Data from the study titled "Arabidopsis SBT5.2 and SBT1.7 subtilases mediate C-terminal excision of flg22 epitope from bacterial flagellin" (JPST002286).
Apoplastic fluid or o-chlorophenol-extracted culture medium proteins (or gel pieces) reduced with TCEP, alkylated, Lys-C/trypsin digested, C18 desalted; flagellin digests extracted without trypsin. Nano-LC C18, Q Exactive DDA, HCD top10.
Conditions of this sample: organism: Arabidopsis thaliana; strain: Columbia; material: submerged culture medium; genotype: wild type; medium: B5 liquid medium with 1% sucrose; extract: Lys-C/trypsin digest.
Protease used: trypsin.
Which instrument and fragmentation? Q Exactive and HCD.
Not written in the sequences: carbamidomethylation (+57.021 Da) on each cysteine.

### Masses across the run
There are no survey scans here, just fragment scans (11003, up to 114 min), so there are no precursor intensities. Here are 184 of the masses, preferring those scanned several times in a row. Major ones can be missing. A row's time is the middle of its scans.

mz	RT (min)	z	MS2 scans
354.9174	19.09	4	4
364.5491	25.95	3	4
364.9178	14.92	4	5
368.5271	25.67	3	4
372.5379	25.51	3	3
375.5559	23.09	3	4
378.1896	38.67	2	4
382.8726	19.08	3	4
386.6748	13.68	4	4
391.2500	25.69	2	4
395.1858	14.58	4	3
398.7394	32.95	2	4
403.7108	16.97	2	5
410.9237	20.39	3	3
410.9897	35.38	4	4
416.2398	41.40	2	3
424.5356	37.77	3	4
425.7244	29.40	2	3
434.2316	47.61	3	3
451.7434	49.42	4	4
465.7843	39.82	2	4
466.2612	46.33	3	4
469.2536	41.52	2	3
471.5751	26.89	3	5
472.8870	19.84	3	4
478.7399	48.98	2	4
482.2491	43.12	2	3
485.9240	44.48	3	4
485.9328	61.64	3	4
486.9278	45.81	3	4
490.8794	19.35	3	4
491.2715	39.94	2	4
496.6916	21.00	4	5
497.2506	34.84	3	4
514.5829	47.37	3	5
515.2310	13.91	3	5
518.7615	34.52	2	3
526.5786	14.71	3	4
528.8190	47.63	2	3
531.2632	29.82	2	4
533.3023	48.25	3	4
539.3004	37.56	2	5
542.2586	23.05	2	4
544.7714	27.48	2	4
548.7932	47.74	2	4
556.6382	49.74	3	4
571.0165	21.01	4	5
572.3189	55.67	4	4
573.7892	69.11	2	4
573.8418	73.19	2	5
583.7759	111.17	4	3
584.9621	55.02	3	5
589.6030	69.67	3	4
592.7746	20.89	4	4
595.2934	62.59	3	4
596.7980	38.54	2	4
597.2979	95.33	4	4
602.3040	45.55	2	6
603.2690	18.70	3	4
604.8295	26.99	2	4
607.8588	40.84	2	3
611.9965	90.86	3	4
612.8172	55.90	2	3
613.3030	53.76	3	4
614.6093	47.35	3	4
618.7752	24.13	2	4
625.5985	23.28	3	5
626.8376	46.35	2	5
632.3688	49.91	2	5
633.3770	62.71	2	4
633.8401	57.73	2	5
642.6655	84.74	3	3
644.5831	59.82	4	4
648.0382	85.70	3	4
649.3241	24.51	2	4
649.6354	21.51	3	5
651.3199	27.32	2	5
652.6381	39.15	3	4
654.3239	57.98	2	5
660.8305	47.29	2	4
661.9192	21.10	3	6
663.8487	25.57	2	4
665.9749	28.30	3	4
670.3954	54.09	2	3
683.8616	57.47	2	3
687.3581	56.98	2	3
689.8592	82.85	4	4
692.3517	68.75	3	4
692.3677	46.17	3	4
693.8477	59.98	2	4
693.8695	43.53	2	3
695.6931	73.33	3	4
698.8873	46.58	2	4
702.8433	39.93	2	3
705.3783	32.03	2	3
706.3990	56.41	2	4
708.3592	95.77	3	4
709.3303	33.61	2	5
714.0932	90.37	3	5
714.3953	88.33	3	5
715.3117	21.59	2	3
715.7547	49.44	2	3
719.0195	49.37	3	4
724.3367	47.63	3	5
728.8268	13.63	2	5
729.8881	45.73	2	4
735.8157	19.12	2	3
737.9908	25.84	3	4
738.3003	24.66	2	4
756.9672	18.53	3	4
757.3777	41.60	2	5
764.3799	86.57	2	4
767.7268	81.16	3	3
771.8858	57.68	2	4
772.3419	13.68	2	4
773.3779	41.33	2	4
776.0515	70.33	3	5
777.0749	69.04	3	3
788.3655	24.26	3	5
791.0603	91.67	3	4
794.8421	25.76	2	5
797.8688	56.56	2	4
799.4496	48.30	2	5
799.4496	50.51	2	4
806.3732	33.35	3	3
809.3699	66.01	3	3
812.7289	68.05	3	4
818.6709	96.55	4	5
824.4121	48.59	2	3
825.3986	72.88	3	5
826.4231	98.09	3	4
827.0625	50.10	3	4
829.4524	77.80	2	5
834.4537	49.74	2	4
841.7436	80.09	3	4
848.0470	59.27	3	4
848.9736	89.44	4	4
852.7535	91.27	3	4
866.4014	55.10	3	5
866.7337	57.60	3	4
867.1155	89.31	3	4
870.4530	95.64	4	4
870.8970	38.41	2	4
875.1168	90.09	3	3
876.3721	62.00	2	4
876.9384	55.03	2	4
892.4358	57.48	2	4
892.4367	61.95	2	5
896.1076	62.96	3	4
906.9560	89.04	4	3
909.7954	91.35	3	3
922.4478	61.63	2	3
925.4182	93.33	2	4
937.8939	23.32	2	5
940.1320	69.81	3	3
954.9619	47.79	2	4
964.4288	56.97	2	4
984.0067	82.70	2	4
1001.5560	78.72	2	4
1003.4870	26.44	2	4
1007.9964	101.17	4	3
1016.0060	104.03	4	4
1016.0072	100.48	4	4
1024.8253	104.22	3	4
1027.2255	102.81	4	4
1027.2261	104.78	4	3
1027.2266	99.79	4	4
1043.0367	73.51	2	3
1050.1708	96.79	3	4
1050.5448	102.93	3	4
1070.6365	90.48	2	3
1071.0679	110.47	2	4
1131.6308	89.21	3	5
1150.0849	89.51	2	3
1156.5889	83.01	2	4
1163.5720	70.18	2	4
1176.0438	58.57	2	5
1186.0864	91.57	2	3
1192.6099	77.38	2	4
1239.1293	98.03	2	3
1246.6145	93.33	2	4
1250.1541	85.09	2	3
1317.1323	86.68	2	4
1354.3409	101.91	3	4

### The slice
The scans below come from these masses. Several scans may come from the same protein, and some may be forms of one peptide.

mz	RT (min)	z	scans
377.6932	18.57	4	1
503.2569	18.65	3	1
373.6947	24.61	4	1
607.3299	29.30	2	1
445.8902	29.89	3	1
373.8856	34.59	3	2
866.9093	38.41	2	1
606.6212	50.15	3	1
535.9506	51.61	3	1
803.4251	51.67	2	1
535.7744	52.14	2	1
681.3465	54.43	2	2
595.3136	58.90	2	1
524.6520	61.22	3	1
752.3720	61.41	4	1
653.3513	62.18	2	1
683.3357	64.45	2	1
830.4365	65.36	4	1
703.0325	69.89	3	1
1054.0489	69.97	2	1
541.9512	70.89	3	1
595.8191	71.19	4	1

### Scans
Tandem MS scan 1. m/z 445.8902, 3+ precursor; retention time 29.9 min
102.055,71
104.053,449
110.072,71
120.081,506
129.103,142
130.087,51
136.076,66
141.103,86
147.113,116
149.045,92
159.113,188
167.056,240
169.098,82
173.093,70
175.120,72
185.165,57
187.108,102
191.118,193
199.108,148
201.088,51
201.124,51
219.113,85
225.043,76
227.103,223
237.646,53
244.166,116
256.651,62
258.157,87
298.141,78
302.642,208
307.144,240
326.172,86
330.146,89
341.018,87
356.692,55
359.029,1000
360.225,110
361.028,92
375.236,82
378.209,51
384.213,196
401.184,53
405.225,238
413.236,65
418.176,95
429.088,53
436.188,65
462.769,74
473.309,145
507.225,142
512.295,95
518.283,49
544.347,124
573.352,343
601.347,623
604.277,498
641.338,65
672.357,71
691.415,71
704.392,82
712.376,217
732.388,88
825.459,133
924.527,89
Candidates:
  TRFPVMPAECK 0.99
Annotation: b5 at 601.347; imm(F) at 120.081; y5 at 604.277; imm(M) at 104.053; a5 at 573.352; y2 at 307.144; b3 at 405.225; y5(2+) at 302.642; y1-H2O at 129.103; y4 at 507.225; y1 at 147.113; y3-H2O at 418.176; b6 at 732.388; b2 at 258.157; a6 at 704.392; int. PAE at 298.141; imm(E) at 102.055; y3 at 436.188; y1-NH3 at 130.087
Further peaks fit a co-eluting peptide: VSPEVIAEHTVR (3+), giving y1 at 175.120; b2 at 187.108; y3 at 375.236; y4 at 512.295; y5 at 641.338; y6 at 712.376; y7 at 825.459; y8 at 924.527

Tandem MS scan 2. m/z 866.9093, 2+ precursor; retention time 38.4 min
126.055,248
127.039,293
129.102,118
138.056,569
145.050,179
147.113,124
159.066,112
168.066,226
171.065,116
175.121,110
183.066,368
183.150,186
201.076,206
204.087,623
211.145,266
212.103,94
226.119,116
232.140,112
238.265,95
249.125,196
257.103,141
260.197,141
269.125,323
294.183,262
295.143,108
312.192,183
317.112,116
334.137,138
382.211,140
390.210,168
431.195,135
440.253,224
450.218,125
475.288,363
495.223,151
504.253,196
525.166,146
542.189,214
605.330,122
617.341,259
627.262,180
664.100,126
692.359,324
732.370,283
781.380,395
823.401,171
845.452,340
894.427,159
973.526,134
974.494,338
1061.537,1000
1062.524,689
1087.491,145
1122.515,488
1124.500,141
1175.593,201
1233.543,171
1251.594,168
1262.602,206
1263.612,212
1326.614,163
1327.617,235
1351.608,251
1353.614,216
Candidates:
  SGGDQNLSELDINSAGR 0.99
Annotation: y10 at 1061.537; y8 at 845.452; y9 at 974.494; y7 at 732.370; y6 at 617.341; b13-NH3 13C at 1327.617; b6-NH3 at 542.189; y5 at 504.253; y16(2+) at 823.401; y4 at 390.210; b13-NH3 at 1326.614; b4 at 317.112; y2 at 232.140; y1 at 175.121

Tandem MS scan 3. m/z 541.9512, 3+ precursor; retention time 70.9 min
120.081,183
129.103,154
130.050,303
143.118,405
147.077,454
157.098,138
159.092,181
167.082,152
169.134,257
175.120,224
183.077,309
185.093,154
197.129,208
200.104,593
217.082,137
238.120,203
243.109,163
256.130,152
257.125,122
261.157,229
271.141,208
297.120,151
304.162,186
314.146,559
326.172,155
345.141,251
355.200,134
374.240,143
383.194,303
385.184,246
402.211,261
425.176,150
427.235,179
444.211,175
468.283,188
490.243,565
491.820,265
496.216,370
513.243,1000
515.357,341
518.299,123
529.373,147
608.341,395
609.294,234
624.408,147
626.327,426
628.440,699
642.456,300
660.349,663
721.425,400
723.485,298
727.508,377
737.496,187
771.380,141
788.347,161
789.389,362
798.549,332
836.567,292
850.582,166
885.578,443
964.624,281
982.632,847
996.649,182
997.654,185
Candidates:
  EPIPVEGLEGLWER 0.90
Annotation: y5 at 660.349; y3 at 490.243; y6 at 789.389; y1 at 175.120; y2 at 304.162; imm(W) at 159.092; y6-H2O at 771.380; b5-H2O at 518.299

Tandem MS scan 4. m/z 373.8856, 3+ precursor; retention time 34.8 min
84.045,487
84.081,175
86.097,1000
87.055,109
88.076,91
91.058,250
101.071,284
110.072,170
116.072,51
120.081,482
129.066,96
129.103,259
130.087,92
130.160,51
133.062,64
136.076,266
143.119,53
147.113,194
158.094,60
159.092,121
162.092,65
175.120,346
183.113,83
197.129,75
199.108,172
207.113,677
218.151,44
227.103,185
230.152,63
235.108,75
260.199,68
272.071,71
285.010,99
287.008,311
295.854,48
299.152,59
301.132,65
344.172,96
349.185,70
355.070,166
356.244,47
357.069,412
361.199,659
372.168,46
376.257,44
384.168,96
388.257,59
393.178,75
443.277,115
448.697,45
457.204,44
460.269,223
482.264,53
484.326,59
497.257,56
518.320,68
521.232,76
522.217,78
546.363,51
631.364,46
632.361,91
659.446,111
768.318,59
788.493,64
Candidates:
  SFPELGLTKK 0.99
Annotation: imm(L/I) at 86.097; a2 at 207.113; imm(E-H2O) at 84.045; imm(F) at 120.081; y1-H2O at 129.103; y1 at 147.113; imm(K-NH3) at 84.081; y8(2+) at 443.277; y6 at 659.446; y1-NH3 at 130.087; b2 at 235.108; y7 at 788.493; y5 at 546.363; y8(3+) at 295.854; y3 at 376.257

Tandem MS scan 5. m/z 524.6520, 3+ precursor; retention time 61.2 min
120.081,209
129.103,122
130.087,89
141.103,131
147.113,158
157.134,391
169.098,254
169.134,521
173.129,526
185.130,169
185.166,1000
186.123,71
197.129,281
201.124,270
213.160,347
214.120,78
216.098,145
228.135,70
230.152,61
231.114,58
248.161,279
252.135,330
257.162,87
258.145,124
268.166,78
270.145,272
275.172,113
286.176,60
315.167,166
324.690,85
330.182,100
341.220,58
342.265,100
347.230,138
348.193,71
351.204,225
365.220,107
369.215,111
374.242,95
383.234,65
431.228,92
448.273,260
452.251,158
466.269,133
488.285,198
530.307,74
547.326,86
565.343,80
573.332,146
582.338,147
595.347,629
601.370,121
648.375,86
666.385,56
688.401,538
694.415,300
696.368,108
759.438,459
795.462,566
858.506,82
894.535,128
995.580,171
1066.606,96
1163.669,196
Candidates:
  LVPVPATVTVFTVTK 0.99
Annotation: a2 at 185.166; y5 at 595.347; y7 at 795.462; b2 at 213.160; int. PAT-H2O at 252.135; y6 at 694.415; y2 at 248.161; int. PAT at 270.145; imm(F) at 120.081; y11 at 1163.669; y9 at 995.580; y1 at 147.113; y11(2+) at 582.338; y11-H2O(2+) at 573.332; y3 at 347.230; int. PVPAT at 466.269; y8 at 894.535; y1-H2O at 129.103; int. VPAT at 369.215; int. PVPA at 365.220; int. TVF-H2O at 330.182; y1-NH3 at 130.087; int. VPA at 268.166; int. TVF at 348.193; y2-H2O at 230.152
Further peaks fit a co-eluting peptide: ALTVNTNVASLNVQK (3+), giving b2 at 185.130; y2 at 275.172; b3 at 286.176; y3 at 374.242; y4 at 488.285; y5 at 601.370; y6 at 688.401; y7 at 759.438; y8 at 858.506

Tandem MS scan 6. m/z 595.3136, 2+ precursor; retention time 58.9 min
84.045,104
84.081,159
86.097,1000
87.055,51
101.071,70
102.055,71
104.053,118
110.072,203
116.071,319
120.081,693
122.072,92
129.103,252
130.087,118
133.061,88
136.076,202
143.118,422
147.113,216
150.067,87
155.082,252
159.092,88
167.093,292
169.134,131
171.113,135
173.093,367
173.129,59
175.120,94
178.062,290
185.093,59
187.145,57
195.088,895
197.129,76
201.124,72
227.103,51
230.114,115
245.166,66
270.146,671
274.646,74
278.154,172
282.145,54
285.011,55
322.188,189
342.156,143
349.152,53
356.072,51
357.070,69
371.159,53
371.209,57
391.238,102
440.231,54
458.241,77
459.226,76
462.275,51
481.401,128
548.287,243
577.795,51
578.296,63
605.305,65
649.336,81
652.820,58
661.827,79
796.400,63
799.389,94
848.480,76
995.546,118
Candidates:
  GHFSIWALMK 0.99
Annotation: imm(L/I) at 86.097; b2 at 195.088; imm(F) at 120.081; a2 at 167.093; y1-H2O at 129.103; y1 at 147.113; imm(H) at 110.072; y2 at 278.154; imm(K-NH3) at 84.081; b3 at 342.156; y1-NH3 at 130.087; imm(M) at 104.053; y8 at 995.546; y3 at 391.238; b7 at 799.389; imm(W) at 159.092; int. SIWA at 458.241; y7 at 848.480; int. SI at 201.124; int. SI-CO at 173.129; int. IWA at 371.209; y4 at 462.275

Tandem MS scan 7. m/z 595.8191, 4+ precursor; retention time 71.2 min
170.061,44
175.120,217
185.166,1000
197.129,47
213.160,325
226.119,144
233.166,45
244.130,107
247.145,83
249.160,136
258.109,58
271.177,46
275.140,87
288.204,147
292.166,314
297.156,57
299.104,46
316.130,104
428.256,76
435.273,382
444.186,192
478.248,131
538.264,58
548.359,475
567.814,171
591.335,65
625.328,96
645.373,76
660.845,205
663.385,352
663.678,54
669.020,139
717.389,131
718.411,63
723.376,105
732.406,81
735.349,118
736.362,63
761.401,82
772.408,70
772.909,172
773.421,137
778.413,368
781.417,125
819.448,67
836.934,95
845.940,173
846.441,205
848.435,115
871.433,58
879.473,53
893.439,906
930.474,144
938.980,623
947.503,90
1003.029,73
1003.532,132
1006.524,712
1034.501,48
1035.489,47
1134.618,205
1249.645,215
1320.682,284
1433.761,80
Candidates:
  VLYKWEQIADKLDDDLFIR 0.99
Annotation: a2 at 185.166; y7 at 893.439; y8 at 1006.524; y15(2+) at 938.980; y4 at 548.359; y3 at 435.273; y6 at 778.413; y5 at 663.385; b2 at 213.160; int. YK at 292.166; y11 at 1320.682; y1 at 175.120; y10 at 1249.645; y9 at 1134.618; y14(2+) 13C at 846.441; y11(2+) at 660.845; int. WEQ at 444.186; y14(2+) at 845.940; y13-NH3(2+) at 772.909; y9(2+) at 567.814; y2 at 288.204; b7-NH3 at 930.474; y16(3+) at 669.020; y16(2+) 13C at 1003.532; int. YKW at 478.248; y12(2+) at 717.389; y13(2+) at 781.417; int. DK at 244.130; y17(3+) at 723.376; int. WE at 316.130; y10(2+) at 625.328; y14-H2O(2+) at 836.934; b7 at 947.503; y12 at 1433.761; y5-H2O at 645.373; y16(2+) at 1003.029; y13-H2O(2+) at 772.408; b6 at 819.448; int. LYKW at 591.335; int. EQ at 258.109; y2-NH3 at 271.177

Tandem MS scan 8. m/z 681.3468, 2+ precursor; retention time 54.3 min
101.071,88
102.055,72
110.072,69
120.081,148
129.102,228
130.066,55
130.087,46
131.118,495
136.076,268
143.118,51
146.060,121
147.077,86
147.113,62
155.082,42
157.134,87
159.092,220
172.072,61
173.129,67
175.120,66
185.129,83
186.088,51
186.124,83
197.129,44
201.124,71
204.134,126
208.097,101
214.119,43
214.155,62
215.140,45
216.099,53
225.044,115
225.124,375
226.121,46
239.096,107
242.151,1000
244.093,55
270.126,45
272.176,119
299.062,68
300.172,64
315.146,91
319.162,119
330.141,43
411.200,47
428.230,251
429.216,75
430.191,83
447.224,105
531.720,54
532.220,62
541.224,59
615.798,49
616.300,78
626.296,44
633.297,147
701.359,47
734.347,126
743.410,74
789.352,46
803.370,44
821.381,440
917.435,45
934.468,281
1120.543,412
Candidates:
  IQWLSTWQDGK 0.99
Annotation: b2 at 242.151; y7 at 821.381; y9 at 1120.543; b2-NH3 at 225.124; y8 at 934.468; b3 at 428.230; y1-H2O at 129.102; imm(W) at 159.092; y5 at 633.297; y6 at 734.347; y2 at 204.134; int. WL-CO at 272.176; y3 at 319.162; y4 at 447.224; int. QW at 315.146; imm(Q) at 101.071; y4-NH3 at 430.191; y2-H2O at 186.124; y10-NH3(2+) at 616.300; y4-H2O at 429.216; int. LS at 201.124; int. LS-CO at 173.129; int. WL at 300.172; y1 at 147.113; a2 at 214.155; int. QD at 244.093; int. QD-CO at 216.099; y10-H2O(2+) at 615.798; y7(2+) at 411.200; y1-NH3 at 130.087; y8-NH3 at 917.435; y7-H2O at 803.370

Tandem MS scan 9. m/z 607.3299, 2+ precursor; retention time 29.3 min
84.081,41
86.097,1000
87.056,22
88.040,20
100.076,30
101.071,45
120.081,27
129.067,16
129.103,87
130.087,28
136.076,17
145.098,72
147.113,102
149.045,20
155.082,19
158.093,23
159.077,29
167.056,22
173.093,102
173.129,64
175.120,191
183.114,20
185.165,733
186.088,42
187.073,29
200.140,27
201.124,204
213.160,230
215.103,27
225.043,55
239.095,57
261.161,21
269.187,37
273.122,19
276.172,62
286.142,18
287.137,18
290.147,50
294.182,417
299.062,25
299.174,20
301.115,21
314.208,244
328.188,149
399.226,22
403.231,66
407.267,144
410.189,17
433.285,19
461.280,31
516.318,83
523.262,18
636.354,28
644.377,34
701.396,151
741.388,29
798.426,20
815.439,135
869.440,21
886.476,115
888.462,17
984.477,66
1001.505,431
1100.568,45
Candidates:
  IVDANGQILDR 0.99
Annotation: imm(L/I) at 86.097; a2 at 185.165; y9 at 1001.505; b2 at 213.160; y1 at 175.120; y6 at 701.396; b3 at 328.188; y7 at 815.439; y8 at 886.476; y4 at 516.318; y9-NH3 at 984.477; y3 at 403.231; y2 at 290.147; y10 at 1100.568; imm(Q) at 101.071; int. AN at 186.088; y5 at 644.377; int. DA-CO at 159.077; int. DA at 187.073; int. VD at 215.103; y1-NH3 at 158.093; b4 at 399.226; imm(N) at 87.056; int. DAN at 301.115; int. GQI at 299.174; imm(D) at 88.040; y2-NH3 at 273.122; int. VDA at 286.142

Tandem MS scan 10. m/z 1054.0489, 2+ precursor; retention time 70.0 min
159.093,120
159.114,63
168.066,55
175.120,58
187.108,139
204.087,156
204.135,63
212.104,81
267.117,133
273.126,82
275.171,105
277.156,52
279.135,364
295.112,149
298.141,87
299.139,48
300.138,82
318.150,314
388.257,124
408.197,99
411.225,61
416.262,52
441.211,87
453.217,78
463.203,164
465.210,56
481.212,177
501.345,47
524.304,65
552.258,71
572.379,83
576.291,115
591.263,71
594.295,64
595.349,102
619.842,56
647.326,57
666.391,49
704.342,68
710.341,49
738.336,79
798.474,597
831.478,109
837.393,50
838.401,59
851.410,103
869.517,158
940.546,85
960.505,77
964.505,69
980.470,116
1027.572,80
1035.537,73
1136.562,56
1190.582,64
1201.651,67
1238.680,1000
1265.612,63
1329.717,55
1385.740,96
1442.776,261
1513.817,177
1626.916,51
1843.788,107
Candidates:
  SVMYIAGFPNSAAPEALLAGK 0.99
Annotation: y13 at 1238.680; y8 at 798.474; b3 at 318.150; y15 at 1442.776; b4 at 481.212; y16 at 1513.817; b4-H2O at 463.203; y9 at 869.517; int. MY at 295.112; b2 at 187.108; int. MY-CO at 267.117; y4 at 388.257; b5-H2O at 576.291; y3 at 275.171; b8-H2O at 851.410; int. PEALLA at 595.349; int. MYI at 408.197; y14 at 1385.740; int. APE at 298.141; int. PNSAA at 441.211; y10 at 940.546; y6 at 572.379; b3-H2O at 300.138; int. PN at 212.104; y11 at 1027.572; a4 at 453.217; b7-H2O at 704.342; b5 at 594.295; a2 at 159.114; y2 at 204.135; int. PEAL at 411.225; b6-H2O at 647.326; y13(2+) at 619.842; int. YI at 277.156; y17 at 1626.916; y5 at 501.345

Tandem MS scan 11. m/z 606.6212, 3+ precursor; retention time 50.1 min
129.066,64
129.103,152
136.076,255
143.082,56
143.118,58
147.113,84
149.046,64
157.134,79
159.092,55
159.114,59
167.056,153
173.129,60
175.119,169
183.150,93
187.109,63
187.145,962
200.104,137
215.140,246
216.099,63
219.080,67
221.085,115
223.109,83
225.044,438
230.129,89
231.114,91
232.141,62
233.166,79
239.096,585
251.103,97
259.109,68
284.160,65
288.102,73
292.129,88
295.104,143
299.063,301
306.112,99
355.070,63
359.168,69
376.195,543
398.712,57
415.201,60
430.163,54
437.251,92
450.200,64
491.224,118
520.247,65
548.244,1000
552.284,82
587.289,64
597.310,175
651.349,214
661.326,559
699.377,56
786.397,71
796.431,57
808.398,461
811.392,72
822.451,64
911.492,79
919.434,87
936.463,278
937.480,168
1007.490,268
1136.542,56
Candidates:
  TISMSYQAQFLGDSNR 0.99
Annotation: y5 at 548.244; a2 at 187.145; y6 at 661.326; y3 at 376.195; y7 at 808.398; y8 at 936.463; y9 at 1007.490; imm(Y) at 136.076; b2 at 215.140; y1 at 175.119; int. QA at 200.104; y4 at 491.224; int. SMS at 306.112; int. SY at 251.103; int. YQ at 292.129; y8-NH3 at 919.434; int. SY-CO at 223.109; int. SMS-H2O at 288.102; y3-NH3 at 359.168; int. SM at 219.080; b5 at 520.247; b3-H2O at 284.160; int. SYQA at 450.200; b4-H2O at 415.201

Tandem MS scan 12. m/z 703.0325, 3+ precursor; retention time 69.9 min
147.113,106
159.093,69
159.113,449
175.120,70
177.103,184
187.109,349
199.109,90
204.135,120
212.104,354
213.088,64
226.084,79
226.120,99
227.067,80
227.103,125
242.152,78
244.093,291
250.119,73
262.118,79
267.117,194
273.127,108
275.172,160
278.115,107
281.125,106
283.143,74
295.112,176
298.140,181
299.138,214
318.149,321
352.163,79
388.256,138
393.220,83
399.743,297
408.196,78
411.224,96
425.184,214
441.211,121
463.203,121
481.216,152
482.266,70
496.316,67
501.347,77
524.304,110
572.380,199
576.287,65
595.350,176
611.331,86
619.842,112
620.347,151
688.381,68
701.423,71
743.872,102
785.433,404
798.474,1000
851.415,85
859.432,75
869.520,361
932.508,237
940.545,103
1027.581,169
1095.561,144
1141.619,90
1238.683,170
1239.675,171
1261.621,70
Same neutral mass as scan 10, in a different charge state and at about the same time. Shared peaks include scan 10's y5, y6, y8, y9, y10, y11, y13 and y13(2+).
Candidates:
  SVMYIAGFPNSAAPEALLAGK 0.99
Annotation: y8 at 798.474; a2 at 159.113; y9 at 869.520; int. PN at 212.104; b2 at 187.109; b3 at 318.149; y8(2+) at 399.743; int. PNS at 299.138; y6 at 572.380; int. MY-CO at 267.117; int. APE at 298.140; int. PEALLA at 595.350; int. MY at 295.112; y13 at 1238.683; y11 at 1027.581; y3 at 275.172; b4 at 481.216; y13(2+) 13C at 620.347; y4 at 388.256; int. PE at 227.103; b4-H2O at 463.203; int. PNSAA at 441.211; y2 at 204.135; y13(2+) at 619.842; y1 at 147.113; int. PNS-H2O at 281.125; y10 at 940.545; int. PEAL at 411.224; int. PE-CO at 199.109; y12 at 1141.619; y13-NH3(2+) at 611.331; b8-H2O at 851.415; int. IAG at 242.152; int. MYI at 408.196; y5 at 501.347; y7 at 701.423; b5-H2O at 576.287

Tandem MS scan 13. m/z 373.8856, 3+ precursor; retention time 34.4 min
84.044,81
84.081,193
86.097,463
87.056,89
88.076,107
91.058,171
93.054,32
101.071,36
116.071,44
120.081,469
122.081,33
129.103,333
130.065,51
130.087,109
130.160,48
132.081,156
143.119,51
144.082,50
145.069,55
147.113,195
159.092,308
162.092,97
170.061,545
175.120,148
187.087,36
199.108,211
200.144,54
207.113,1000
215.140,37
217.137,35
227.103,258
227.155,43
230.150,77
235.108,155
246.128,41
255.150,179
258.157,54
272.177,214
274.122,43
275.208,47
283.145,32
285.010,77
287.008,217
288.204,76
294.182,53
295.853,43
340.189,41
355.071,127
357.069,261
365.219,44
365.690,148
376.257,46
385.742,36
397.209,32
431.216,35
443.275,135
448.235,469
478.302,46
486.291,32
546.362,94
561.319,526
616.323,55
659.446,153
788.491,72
The same precursor as scan 4 and at about the same time. Recurring here: scan 4's b2, y1, y3, y5, y6, y7, y8(2+) and y8(3+).
Candidates:
  SFPELGLTKK 0.99
Annotation: a2 at 207.113; imm(F) at 120.081; imm(L/I) at 86.097; y1-H2O at 129.103; y1 at 147.113; imm(K-NH3) at 84.081; b2 at 235.108; y6 at 659.446; y8(2+) at 443.275; y1-NH3 at 130.087; y5 at 546.362; imm(E-H2O) at 84.044; y7 at 788.491; y2 at 275.208; y3 at 376.257; y8(3+) at 295.853; int. PEL at 340.189; y7-H2O(2+) at 385.742; int. PELG at 397.209

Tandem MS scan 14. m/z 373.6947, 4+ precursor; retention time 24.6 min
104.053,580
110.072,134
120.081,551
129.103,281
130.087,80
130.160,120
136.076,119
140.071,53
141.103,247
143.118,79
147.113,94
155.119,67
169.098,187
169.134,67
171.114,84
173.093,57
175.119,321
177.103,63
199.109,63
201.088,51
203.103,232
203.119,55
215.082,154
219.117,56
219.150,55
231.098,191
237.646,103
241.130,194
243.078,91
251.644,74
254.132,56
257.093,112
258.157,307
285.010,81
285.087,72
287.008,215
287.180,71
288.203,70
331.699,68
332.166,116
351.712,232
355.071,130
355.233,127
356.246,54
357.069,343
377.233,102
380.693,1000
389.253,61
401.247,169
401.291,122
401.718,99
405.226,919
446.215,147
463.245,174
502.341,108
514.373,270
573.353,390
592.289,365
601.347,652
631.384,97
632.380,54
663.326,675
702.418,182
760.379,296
Relative to scan 1, this peptide measures about 156.10 Da heavier. The peaks in common include scan 1's b2, b3 and b5. Shifted by that mass, divided by the ion's charge: that scan's y2 to 463.245 (y3 here), y3 to 592.289 (y4 here), y4 to 663.326 (y5 here), y5 to 760.379 (y6 here), y5(2+) to 380.693 (y6(2+) here).
Candidates:
  TRFPVMPAECKR 0.99
Annotation: y6(2+) at 380.693; b3 at 405.226; y5 at 663.326; b5 at 601.347; imm(M) at 104.053; imm(F) at 120.081; a5 at 573.353; y4 at 592.289; y1 at 175.119; b2 at 258.157; y6 at 760.379; int. PA-CO at 141.103; b2-NH3 at 241.130; int. PA at 169.098; y3 at 463.245; y7(2+) at 446.215; y5(2+) at 332.166; a3 at 377.233; b4(2+) at 251.644; int. AE-CO at 173.093; y6(3+) at 254.132; b3(2+) at 203.119; int. AE at 201.088

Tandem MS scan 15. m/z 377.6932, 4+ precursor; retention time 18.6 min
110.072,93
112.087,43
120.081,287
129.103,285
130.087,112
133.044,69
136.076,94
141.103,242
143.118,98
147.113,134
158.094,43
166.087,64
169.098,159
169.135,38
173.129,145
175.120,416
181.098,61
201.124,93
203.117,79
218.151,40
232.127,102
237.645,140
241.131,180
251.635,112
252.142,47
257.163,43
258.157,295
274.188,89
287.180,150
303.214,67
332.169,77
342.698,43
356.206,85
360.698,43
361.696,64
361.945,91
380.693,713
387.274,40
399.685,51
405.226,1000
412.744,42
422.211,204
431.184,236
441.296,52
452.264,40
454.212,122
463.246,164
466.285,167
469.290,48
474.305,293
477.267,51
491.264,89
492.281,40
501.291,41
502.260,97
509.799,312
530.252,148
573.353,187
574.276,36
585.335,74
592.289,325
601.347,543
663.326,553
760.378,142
Relative to scan 14, the neutral mass is about 15.99 Da heavier. Shared peaks include scan 14's b5, y1, y3, y4, y5, y5(2+), y6 and y6(2+). Shifted by that mass, divided by the ion's charge: that scan's y7(2+) to 454.212.
Candidates:
  TRFPVM[Oxidation]PAECKR 0.99
Annotation: b3 at 405.226; y6(2+) at 380.693; y5 at 663.326; b5 at 601.347; y1 at 175.120; y4 at 592.289; b2 at 258.157; imm(F) at 120.081; int. PA-CO at 141.103; y7-CH4SO(2+) at 422.211; a5 at 573.353; b2-NH3 at 241.131; y3 at 463.246; int. PA at 169.098; y6 at 760.378; y7(2+) at 454.212; y3(2+) at 232.127; prec-CH4SO(4+) 13C at 361.945; b3(2+) at 203.117; y5(2+) at 332.169; imm(C(cam)) at 133.044; y2 at 303.214; prec-CH4SO(4+) at 361.696; y1-NH3 at 158.094; imm(R-NH3) at 112.087; y4-H2O at 574.276

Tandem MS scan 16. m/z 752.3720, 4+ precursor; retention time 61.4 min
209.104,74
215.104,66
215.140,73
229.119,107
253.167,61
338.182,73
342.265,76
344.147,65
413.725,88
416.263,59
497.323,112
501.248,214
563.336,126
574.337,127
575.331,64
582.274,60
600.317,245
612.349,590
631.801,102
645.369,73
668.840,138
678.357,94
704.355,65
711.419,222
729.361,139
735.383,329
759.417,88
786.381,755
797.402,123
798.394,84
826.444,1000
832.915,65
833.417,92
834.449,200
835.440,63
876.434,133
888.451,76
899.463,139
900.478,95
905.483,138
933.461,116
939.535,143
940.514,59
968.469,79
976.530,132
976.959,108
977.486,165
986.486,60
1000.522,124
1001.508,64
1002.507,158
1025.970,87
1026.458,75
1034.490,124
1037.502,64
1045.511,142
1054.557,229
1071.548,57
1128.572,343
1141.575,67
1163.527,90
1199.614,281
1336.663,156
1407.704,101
Candidates:
  LRQVDVDLDSNSAWAHAGATIGEVYYR 0.99
Annotation: b7 at 826.444; y6 at 786.381; b5 at 612.349; y10 at 1128.572; y11 at 1199.614; y4 at 600.317; b9 at 1054.557; b6 at 711.419; y3 at 501.248; y12 at 1336.663; b8 at 939.535; b20-H2O(2+) at 1045.511; y5 at 729.361; y7 at 899.463; y12(2+) at 668.840; y16(2+) at 876.434; y19(2+) at 1034.490; y8 at 1000.522; y14(2+) at 797.402; y17(2+) at 933.461; b4 at 497.323; y18(2+) at 976.959; int. DL at 229.119; y13 at 1407.704; y15(2+) 13C at 833.417; b7(2+) at 413.725; y19-NH3(2+) at 1025.970; b18(2+) at 968.469; int. AH at 209.104; y2 at 338.182; int. TI at 215.140; b10 at 1141.575; int. VD at 215.104; y13(2+) at 704.355; y15(2+) at 832.915; int. DLD at 344.147; b2-NH3 at 253.167; y9 at 1071.548
Further peaks fit a co-eluting peptide: SVGGGTTTFNSATVAAVGDGFIAR (3+), giving y5 at 563.336; y6 at 678.357; y7 at 735.383; y8 at 834.449; y9 at 905.483; y10 at 976.530

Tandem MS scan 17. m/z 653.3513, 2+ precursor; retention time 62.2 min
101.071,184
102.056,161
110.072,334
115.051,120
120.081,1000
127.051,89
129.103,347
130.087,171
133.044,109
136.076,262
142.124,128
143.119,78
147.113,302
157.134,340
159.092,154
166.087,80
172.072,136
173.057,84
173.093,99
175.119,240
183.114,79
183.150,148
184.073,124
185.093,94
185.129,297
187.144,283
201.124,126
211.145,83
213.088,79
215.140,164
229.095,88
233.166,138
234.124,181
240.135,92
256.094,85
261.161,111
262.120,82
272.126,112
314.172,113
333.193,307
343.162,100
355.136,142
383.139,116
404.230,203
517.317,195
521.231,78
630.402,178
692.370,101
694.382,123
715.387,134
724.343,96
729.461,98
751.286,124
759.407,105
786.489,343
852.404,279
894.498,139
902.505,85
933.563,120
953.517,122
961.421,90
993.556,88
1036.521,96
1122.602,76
Candidates:
  GGGGGSFGVILAWK 0.99
Annotation: imm(F) at 120.081; y1-H2O at 129.103; y7 at 786.489; y2 at 333.193; y1 at 147.113; y3 at 404.230; y4 at 517.317; y5 at 630.402; y1-NH3 at 130.087; imm(W) at 159.092; b6-H2O at 355.136; b3 at 172.072; y8 at 933.563; b2 at 115.051; y6 at 729.461; b4 at 229.095
Further peaks fit a co-eluting peptide: DGVAIGAFAAMER (2+), giving b2 at 173.057; y1 at 175.119; b3 at 272.126; b4 at 343.162; y6 at 724.343; y8 at 852.404; y10 at 1036.521

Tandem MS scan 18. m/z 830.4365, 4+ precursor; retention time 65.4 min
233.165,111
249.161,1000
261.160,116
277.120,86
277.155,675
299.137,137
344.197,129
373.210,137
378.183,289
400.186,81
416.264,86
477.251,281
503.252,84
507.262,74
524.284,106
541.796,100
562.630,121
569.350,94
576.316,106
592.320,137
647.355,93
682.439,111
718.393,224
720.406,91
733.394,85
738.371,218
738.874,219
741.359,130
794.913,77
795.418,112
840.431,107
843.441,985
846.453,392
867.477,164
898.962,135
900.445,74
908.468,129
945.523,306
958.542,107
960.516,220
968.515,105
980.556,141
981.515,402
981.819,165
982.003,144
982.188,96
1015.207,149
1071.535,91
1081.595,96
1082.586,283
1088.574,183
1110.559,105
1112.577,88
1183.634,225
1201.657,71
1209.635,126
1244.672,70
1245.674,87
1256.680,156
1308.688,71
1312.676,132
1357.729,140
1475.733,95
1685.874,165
Candidates:
  YLTPSNPKPVFIFEPLYETHVQAAVVCAK 0.99
Annotation: a2 at 249.161; y15(2+) at 843.441; b2 at 277.155; b9-NH3 at 981.515; y8 at 846.453; y9 at 945.523; y3 at 378.183; y10 at 1082.586; y4 at 477.251; y11 at 1183.634; y7 at 718.393; y13(2+) 13C at 738.874; y13(2+) at 738.371; y15 at 1685.874; y11(2+) at 592.320; int. PSN at 299.137; y16-H2O(2+) at 898.962; y12 at 1312.676; int. PLYETH at 741.359; int. PVF at 344.197; y21(2+) at 1209.635; y15(3+) at 562.630; int. FI at 261.160; y14(2+) 13C at 795.418; int. FI-CO at 233.165; int. PSNPK at 524.284; y5 at 576.316; b19-NH3(2+) at 1110.559; y10(2+) at 541.796; y13 at 1475.733; int. PKPVF at 569.350; y6 at 647.355; b11 13C at 1245.674; int. FE at 277.120; int. PVFIFE at 733.394; int. EPLY at 503.252; int. TPSN at 400.186; y14(2+) at 794.913; b11 at 1244.672

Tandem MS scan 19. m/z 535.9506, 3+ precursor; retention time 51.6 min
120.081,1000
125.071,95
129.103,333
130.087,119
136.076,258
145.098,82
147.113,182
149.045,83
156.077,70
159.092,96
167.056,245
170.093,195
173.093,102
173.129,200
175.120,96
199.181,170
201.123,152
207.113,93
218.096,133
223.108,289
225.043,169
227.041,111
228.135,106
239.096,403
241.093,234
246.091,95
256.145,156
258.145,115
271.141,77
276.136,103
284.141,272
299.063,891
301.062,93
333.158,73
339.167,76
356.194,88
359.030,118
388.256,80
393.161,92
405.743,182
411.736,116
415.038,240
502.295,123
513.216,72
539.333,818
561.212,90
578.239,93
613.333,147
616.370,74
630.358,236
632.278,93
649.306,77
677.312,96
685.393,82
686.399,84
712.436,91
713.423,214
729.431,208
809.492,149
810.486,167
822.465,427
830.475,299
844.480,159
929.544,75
Candidates:
  NMFQGVVTVQNLQK 0.99
Annotation: imm(F) at 120.081; y1-H2O at 129.103; y7 at 830.475; y5 at 630.358; y6 at 729.431; y1 at 147.113; y5-NH3 at 613.333; a2 at 218.096; y4 at 502.295; y1-NH3 at 130.087; y2-NH3 at 258.145; b6 at 677.312; b2 at 246.091; b5 at 578.239; b3 at 393.161; b5-NH3 at 561.212; int. QNL at 356.194; y3 at 388.256; y8 at 929.544; int. FQG at 333.158

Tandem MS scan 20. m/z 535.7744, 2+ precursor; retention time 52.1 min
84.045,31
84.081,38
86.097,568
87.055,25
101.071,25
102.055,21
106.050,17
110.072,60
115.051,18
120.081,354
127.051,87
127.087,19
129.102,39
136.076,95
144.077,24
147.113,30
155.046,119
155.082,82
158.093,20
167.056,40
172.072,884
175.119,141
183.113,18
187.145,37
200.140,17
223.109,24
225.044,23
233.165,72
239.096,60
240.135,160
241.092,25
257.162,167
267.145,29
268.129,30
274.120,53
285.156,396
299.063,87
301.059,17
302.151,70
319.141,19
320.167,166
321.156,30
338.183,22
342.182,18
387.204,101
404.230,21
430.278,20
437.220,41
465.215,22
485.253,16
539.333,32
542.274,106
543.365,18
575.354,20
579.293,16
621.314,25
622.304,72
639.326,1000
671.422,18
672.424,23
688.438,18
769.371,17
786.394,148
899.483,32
Candidates:
  GNLFPGFYR 0.99
Annotation: y5 at 639.326; b2 at 172.072; imm(L/I) at 86.097; b3 at 285.156; imm(F) at 120.081; a3 at 257.162; y5(2+) at 320.167; y6 at 786.394; y1 at 175.119; b2-NH3 at 155.046; y4 at 542.274; imm(Y) at 136.076; int. PG at 155.082; y5-NH3 at 622.304; int. FPG at 302.151; y7 at 899.483; b3-NH3 at 268.129; y2-NH3 at 321.156; b3-H2O at 267.145; imm(N) at 87.055; a2 at 144.077; y2 at 338.183; int. PGFY at 465.215; y1-NH3 at 158.093; int. PG-CO at 127.087; y6-NH3 at 769.371; y3 at 485.253

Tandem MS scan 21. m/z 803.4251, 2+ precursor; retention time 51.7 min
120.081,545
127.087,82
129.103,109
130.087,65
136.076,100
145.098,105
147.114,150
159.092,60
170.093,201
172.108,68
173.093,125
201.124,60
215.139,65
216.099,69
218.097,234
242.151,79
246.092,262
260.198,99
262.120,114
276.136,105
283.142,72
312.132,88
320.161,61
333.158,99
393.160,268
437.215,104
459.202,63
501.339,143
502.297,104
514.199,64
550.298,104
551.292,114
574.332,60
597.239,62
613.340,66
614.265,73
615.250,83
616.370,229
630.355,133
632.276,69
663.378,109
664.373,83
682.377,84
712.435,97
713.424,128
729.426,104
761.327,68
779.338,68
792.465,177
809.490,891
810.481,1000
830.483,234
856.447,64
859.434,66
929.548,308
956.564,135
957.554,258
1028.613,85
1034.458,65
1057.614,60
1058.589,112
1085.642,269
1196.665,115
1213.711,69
Same neutral mass as scan 19, in a different charge state and at about the same time. Recurring here: that scan's b2, b3, y1, y4, y5, y6, y7 and y8.
Candidates:
  NMFQGVVTVQNLQK 0.98
Annotation: imm(F) at 120.081; y8 at 929.548; y10 at 1085.642; b3 at 393.160; b2 at 246.092; a2 at 218.097; y7 at 830.483; y1 at 147.114; y5 at 630.355; y11-NH3 at 1196.665; y1-H2O at 129.103; y6 at 729.426; y4 at 502.297; int. FQG at 333.158; y9 at 1028.613; y11 at 1213.711; y5-NH3 at 613.340; b8-H2O at 859.434; y1-NH3 at 130.087

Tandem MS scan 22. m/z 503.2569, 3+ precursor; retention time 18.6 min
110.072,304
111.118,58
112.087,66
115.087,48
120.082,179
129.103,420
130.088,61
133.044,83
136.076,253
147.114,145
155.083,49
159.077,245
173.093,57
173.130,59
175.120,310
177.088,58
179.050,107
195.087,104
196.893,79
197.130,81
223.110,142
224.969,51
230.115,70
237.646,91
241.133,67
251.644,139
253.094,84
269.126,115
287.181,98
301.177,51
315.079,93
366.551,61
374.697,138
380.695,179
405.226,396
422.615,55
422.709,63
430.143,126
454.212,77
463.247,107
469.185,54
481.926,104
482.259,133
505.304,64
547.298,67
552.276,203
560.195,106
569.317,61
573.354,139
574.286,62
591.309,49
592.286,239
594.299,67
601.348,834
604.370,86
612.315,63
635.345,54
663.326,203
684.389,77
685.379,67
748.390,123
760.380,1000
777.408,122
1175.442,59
Same neutral mass as scan 15, in a different charge state and at about the same time. The peaks in common include scan 15's b5, y1, y3, y4, y5, y6, y6(2+) and y7(2+).
Candidates:
  TRFPVM[Oxidation]PAECKR 0.99
Annotation: y6 at 760.380; b5 at 601.348; b3 at 405.226; y1 at 175.120; y4 at 592.286; y9(2+) at 552.276; y5 at 663.326; imm(F) at 120.082; y6(2+) at 380.695; a5 at 573.354; b4(2+) at 251.644; b6(2+) at 374.697; prec-CH4SO(3+) 13C at 482.259; b6 at 748.390; y3 at 463.247; prec-CH4SO(3+) at 481.926; imm(C(cam)) at 133.044; int. PV at 197.130; y7(2+) at 454.212; b6-CH4SO at 684.389; b2-NH3 at 241.133; imm(R-NH3) at 112.087; y4-H2O at 574.286; b5(2+) at 301.177

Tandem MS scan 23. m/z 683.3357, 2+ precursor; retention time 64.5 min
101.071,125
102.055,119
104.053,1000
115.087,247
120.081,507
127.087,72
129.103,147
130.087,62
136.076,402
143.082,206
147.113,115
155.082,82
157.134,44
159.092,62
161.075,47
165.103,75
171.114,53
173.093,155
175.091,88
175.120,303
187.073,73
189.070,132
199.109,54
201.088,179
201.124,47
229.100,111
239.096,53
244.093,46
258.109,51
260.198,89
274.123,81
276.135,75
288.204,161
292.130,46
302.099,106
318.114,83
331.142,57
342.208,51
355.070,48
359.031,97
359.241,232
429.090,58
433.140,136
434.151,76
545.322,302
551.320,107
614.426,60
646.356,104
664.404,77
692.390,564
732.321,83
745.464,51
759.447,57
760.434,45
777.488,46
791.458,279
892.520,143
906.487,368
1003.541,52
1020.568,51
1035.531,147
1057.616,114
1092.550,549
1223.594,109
Candidates:
  AAMGEDVFWAIR 0.99
Annotation: imm(M) at 104.053; y5 at 692.390; y9 at 1092.550; imm(F) at 120.081; y7 at 906.487; y1 at 175.120; y4 at 545.322; y6 at 791.458; a2 at 115.087; y3 at 359.241; b2 at 143.082; y2 at 288.204; y8 at 1035.531; int. MGED at 433.140; int. MG at 189.070; imm(E) at 102.055; y10 at 1223.594; int. GED at 302.099; int. MGE at 318.114; b3 at 274.123; int. GE at 187.073; imm(W) at 159.092; b4 at 331.142; int. MG-CO at 161.075

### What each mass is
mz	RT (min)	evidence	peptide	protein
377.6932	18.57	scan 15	TRFPVM[Oxidation]PAECKR	XTH4
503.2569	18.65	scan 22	TRFPVM[Oxidation]PAECKR	XTH4
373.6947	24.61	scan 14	TRFPVMPAECKR	XTH4
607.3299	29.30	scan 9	IVDANGQILDR	MEE23
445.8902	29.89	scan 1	TRFPVMPAECK	XTH4
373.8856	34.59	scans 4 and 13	SFPELGLTKK	MEE23
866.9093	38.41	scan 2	SGGDQNLSELDINSAGR	PER15 (or a close relative)
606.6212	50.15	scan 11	TISMSYQAQFLGDSNR	MEE23
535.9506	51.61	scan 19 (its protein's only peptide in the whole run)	NMFQGVVTVQNLQK	PAE6 (rests on one peptide)
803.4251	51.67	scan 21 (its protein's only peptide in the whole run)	NMFQGVVTVQNLQK	PAE6 (rests on one peptide)
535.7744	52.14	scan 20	GNLFPGFYR	PER15
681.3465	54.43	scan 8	IQWLSTWQDGK	MEE23
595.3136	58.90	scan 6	GHFSIWALMK	AGAL3
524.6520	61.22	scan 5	LVPVPATVTVFTVTK	MEE23
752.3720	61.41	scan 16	LRQVDVDLDSNSAWAHAGATIGEVYYR	MEE23
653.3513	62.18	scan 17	GGGGGSFGVILAWK	MEE23 (or a close relative)
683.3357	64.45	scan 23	AAMGEDVFWAIR	MEE23 (or a close relative)
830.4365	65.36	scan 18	YLTPSNPKPVFIFEPLYETHVQAAVVCAK	MEE23
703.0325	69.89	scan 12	SVMYIAGFPNSAAPEALLAGK	MEE23
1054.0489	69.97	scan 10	SVMYIAGFPNSAAPEALLAGK	MEE23
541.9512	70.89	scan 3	EPIPVEGLEGLWER	MEE23
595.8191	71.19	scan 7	VLYKWEQIADKLDDDLFIR	MEE23

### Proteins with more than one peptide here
- Scans 1, 14, 15 and 22: 2 peptides of Xyloglucan endotransglucosylase/hydrolase protein 4 (XTH4, Q39099, Arabidopsis thaliana). These scans cover residues 281-292 of its 296 residues.
- Scans 2 and 20: 2 peptides of Peroxidase 15 (PER15, Q9SI16, Arabidopsis thaliana). These scans cover residues 34-42 and 245-261 of its 338 residues. 1 of the peptides could also come from a close relative.
- Scans 3, 4, 5, 7, 8, 9, 10, 11, 12, 13, 16, 17, 18 and 23: 12 peptides of Monolignol oxidoreductase AtBBE-like 15 (MEE23, O64743, Arabidopsis thaliana). These scans cover residues 74-102, 138-164, 212-248, 251-265, 274-292, 308-323, 331-340, 350-370, 386-399 and 437-447 of its 532 residues. 2 of the peptides could also come from a close relative.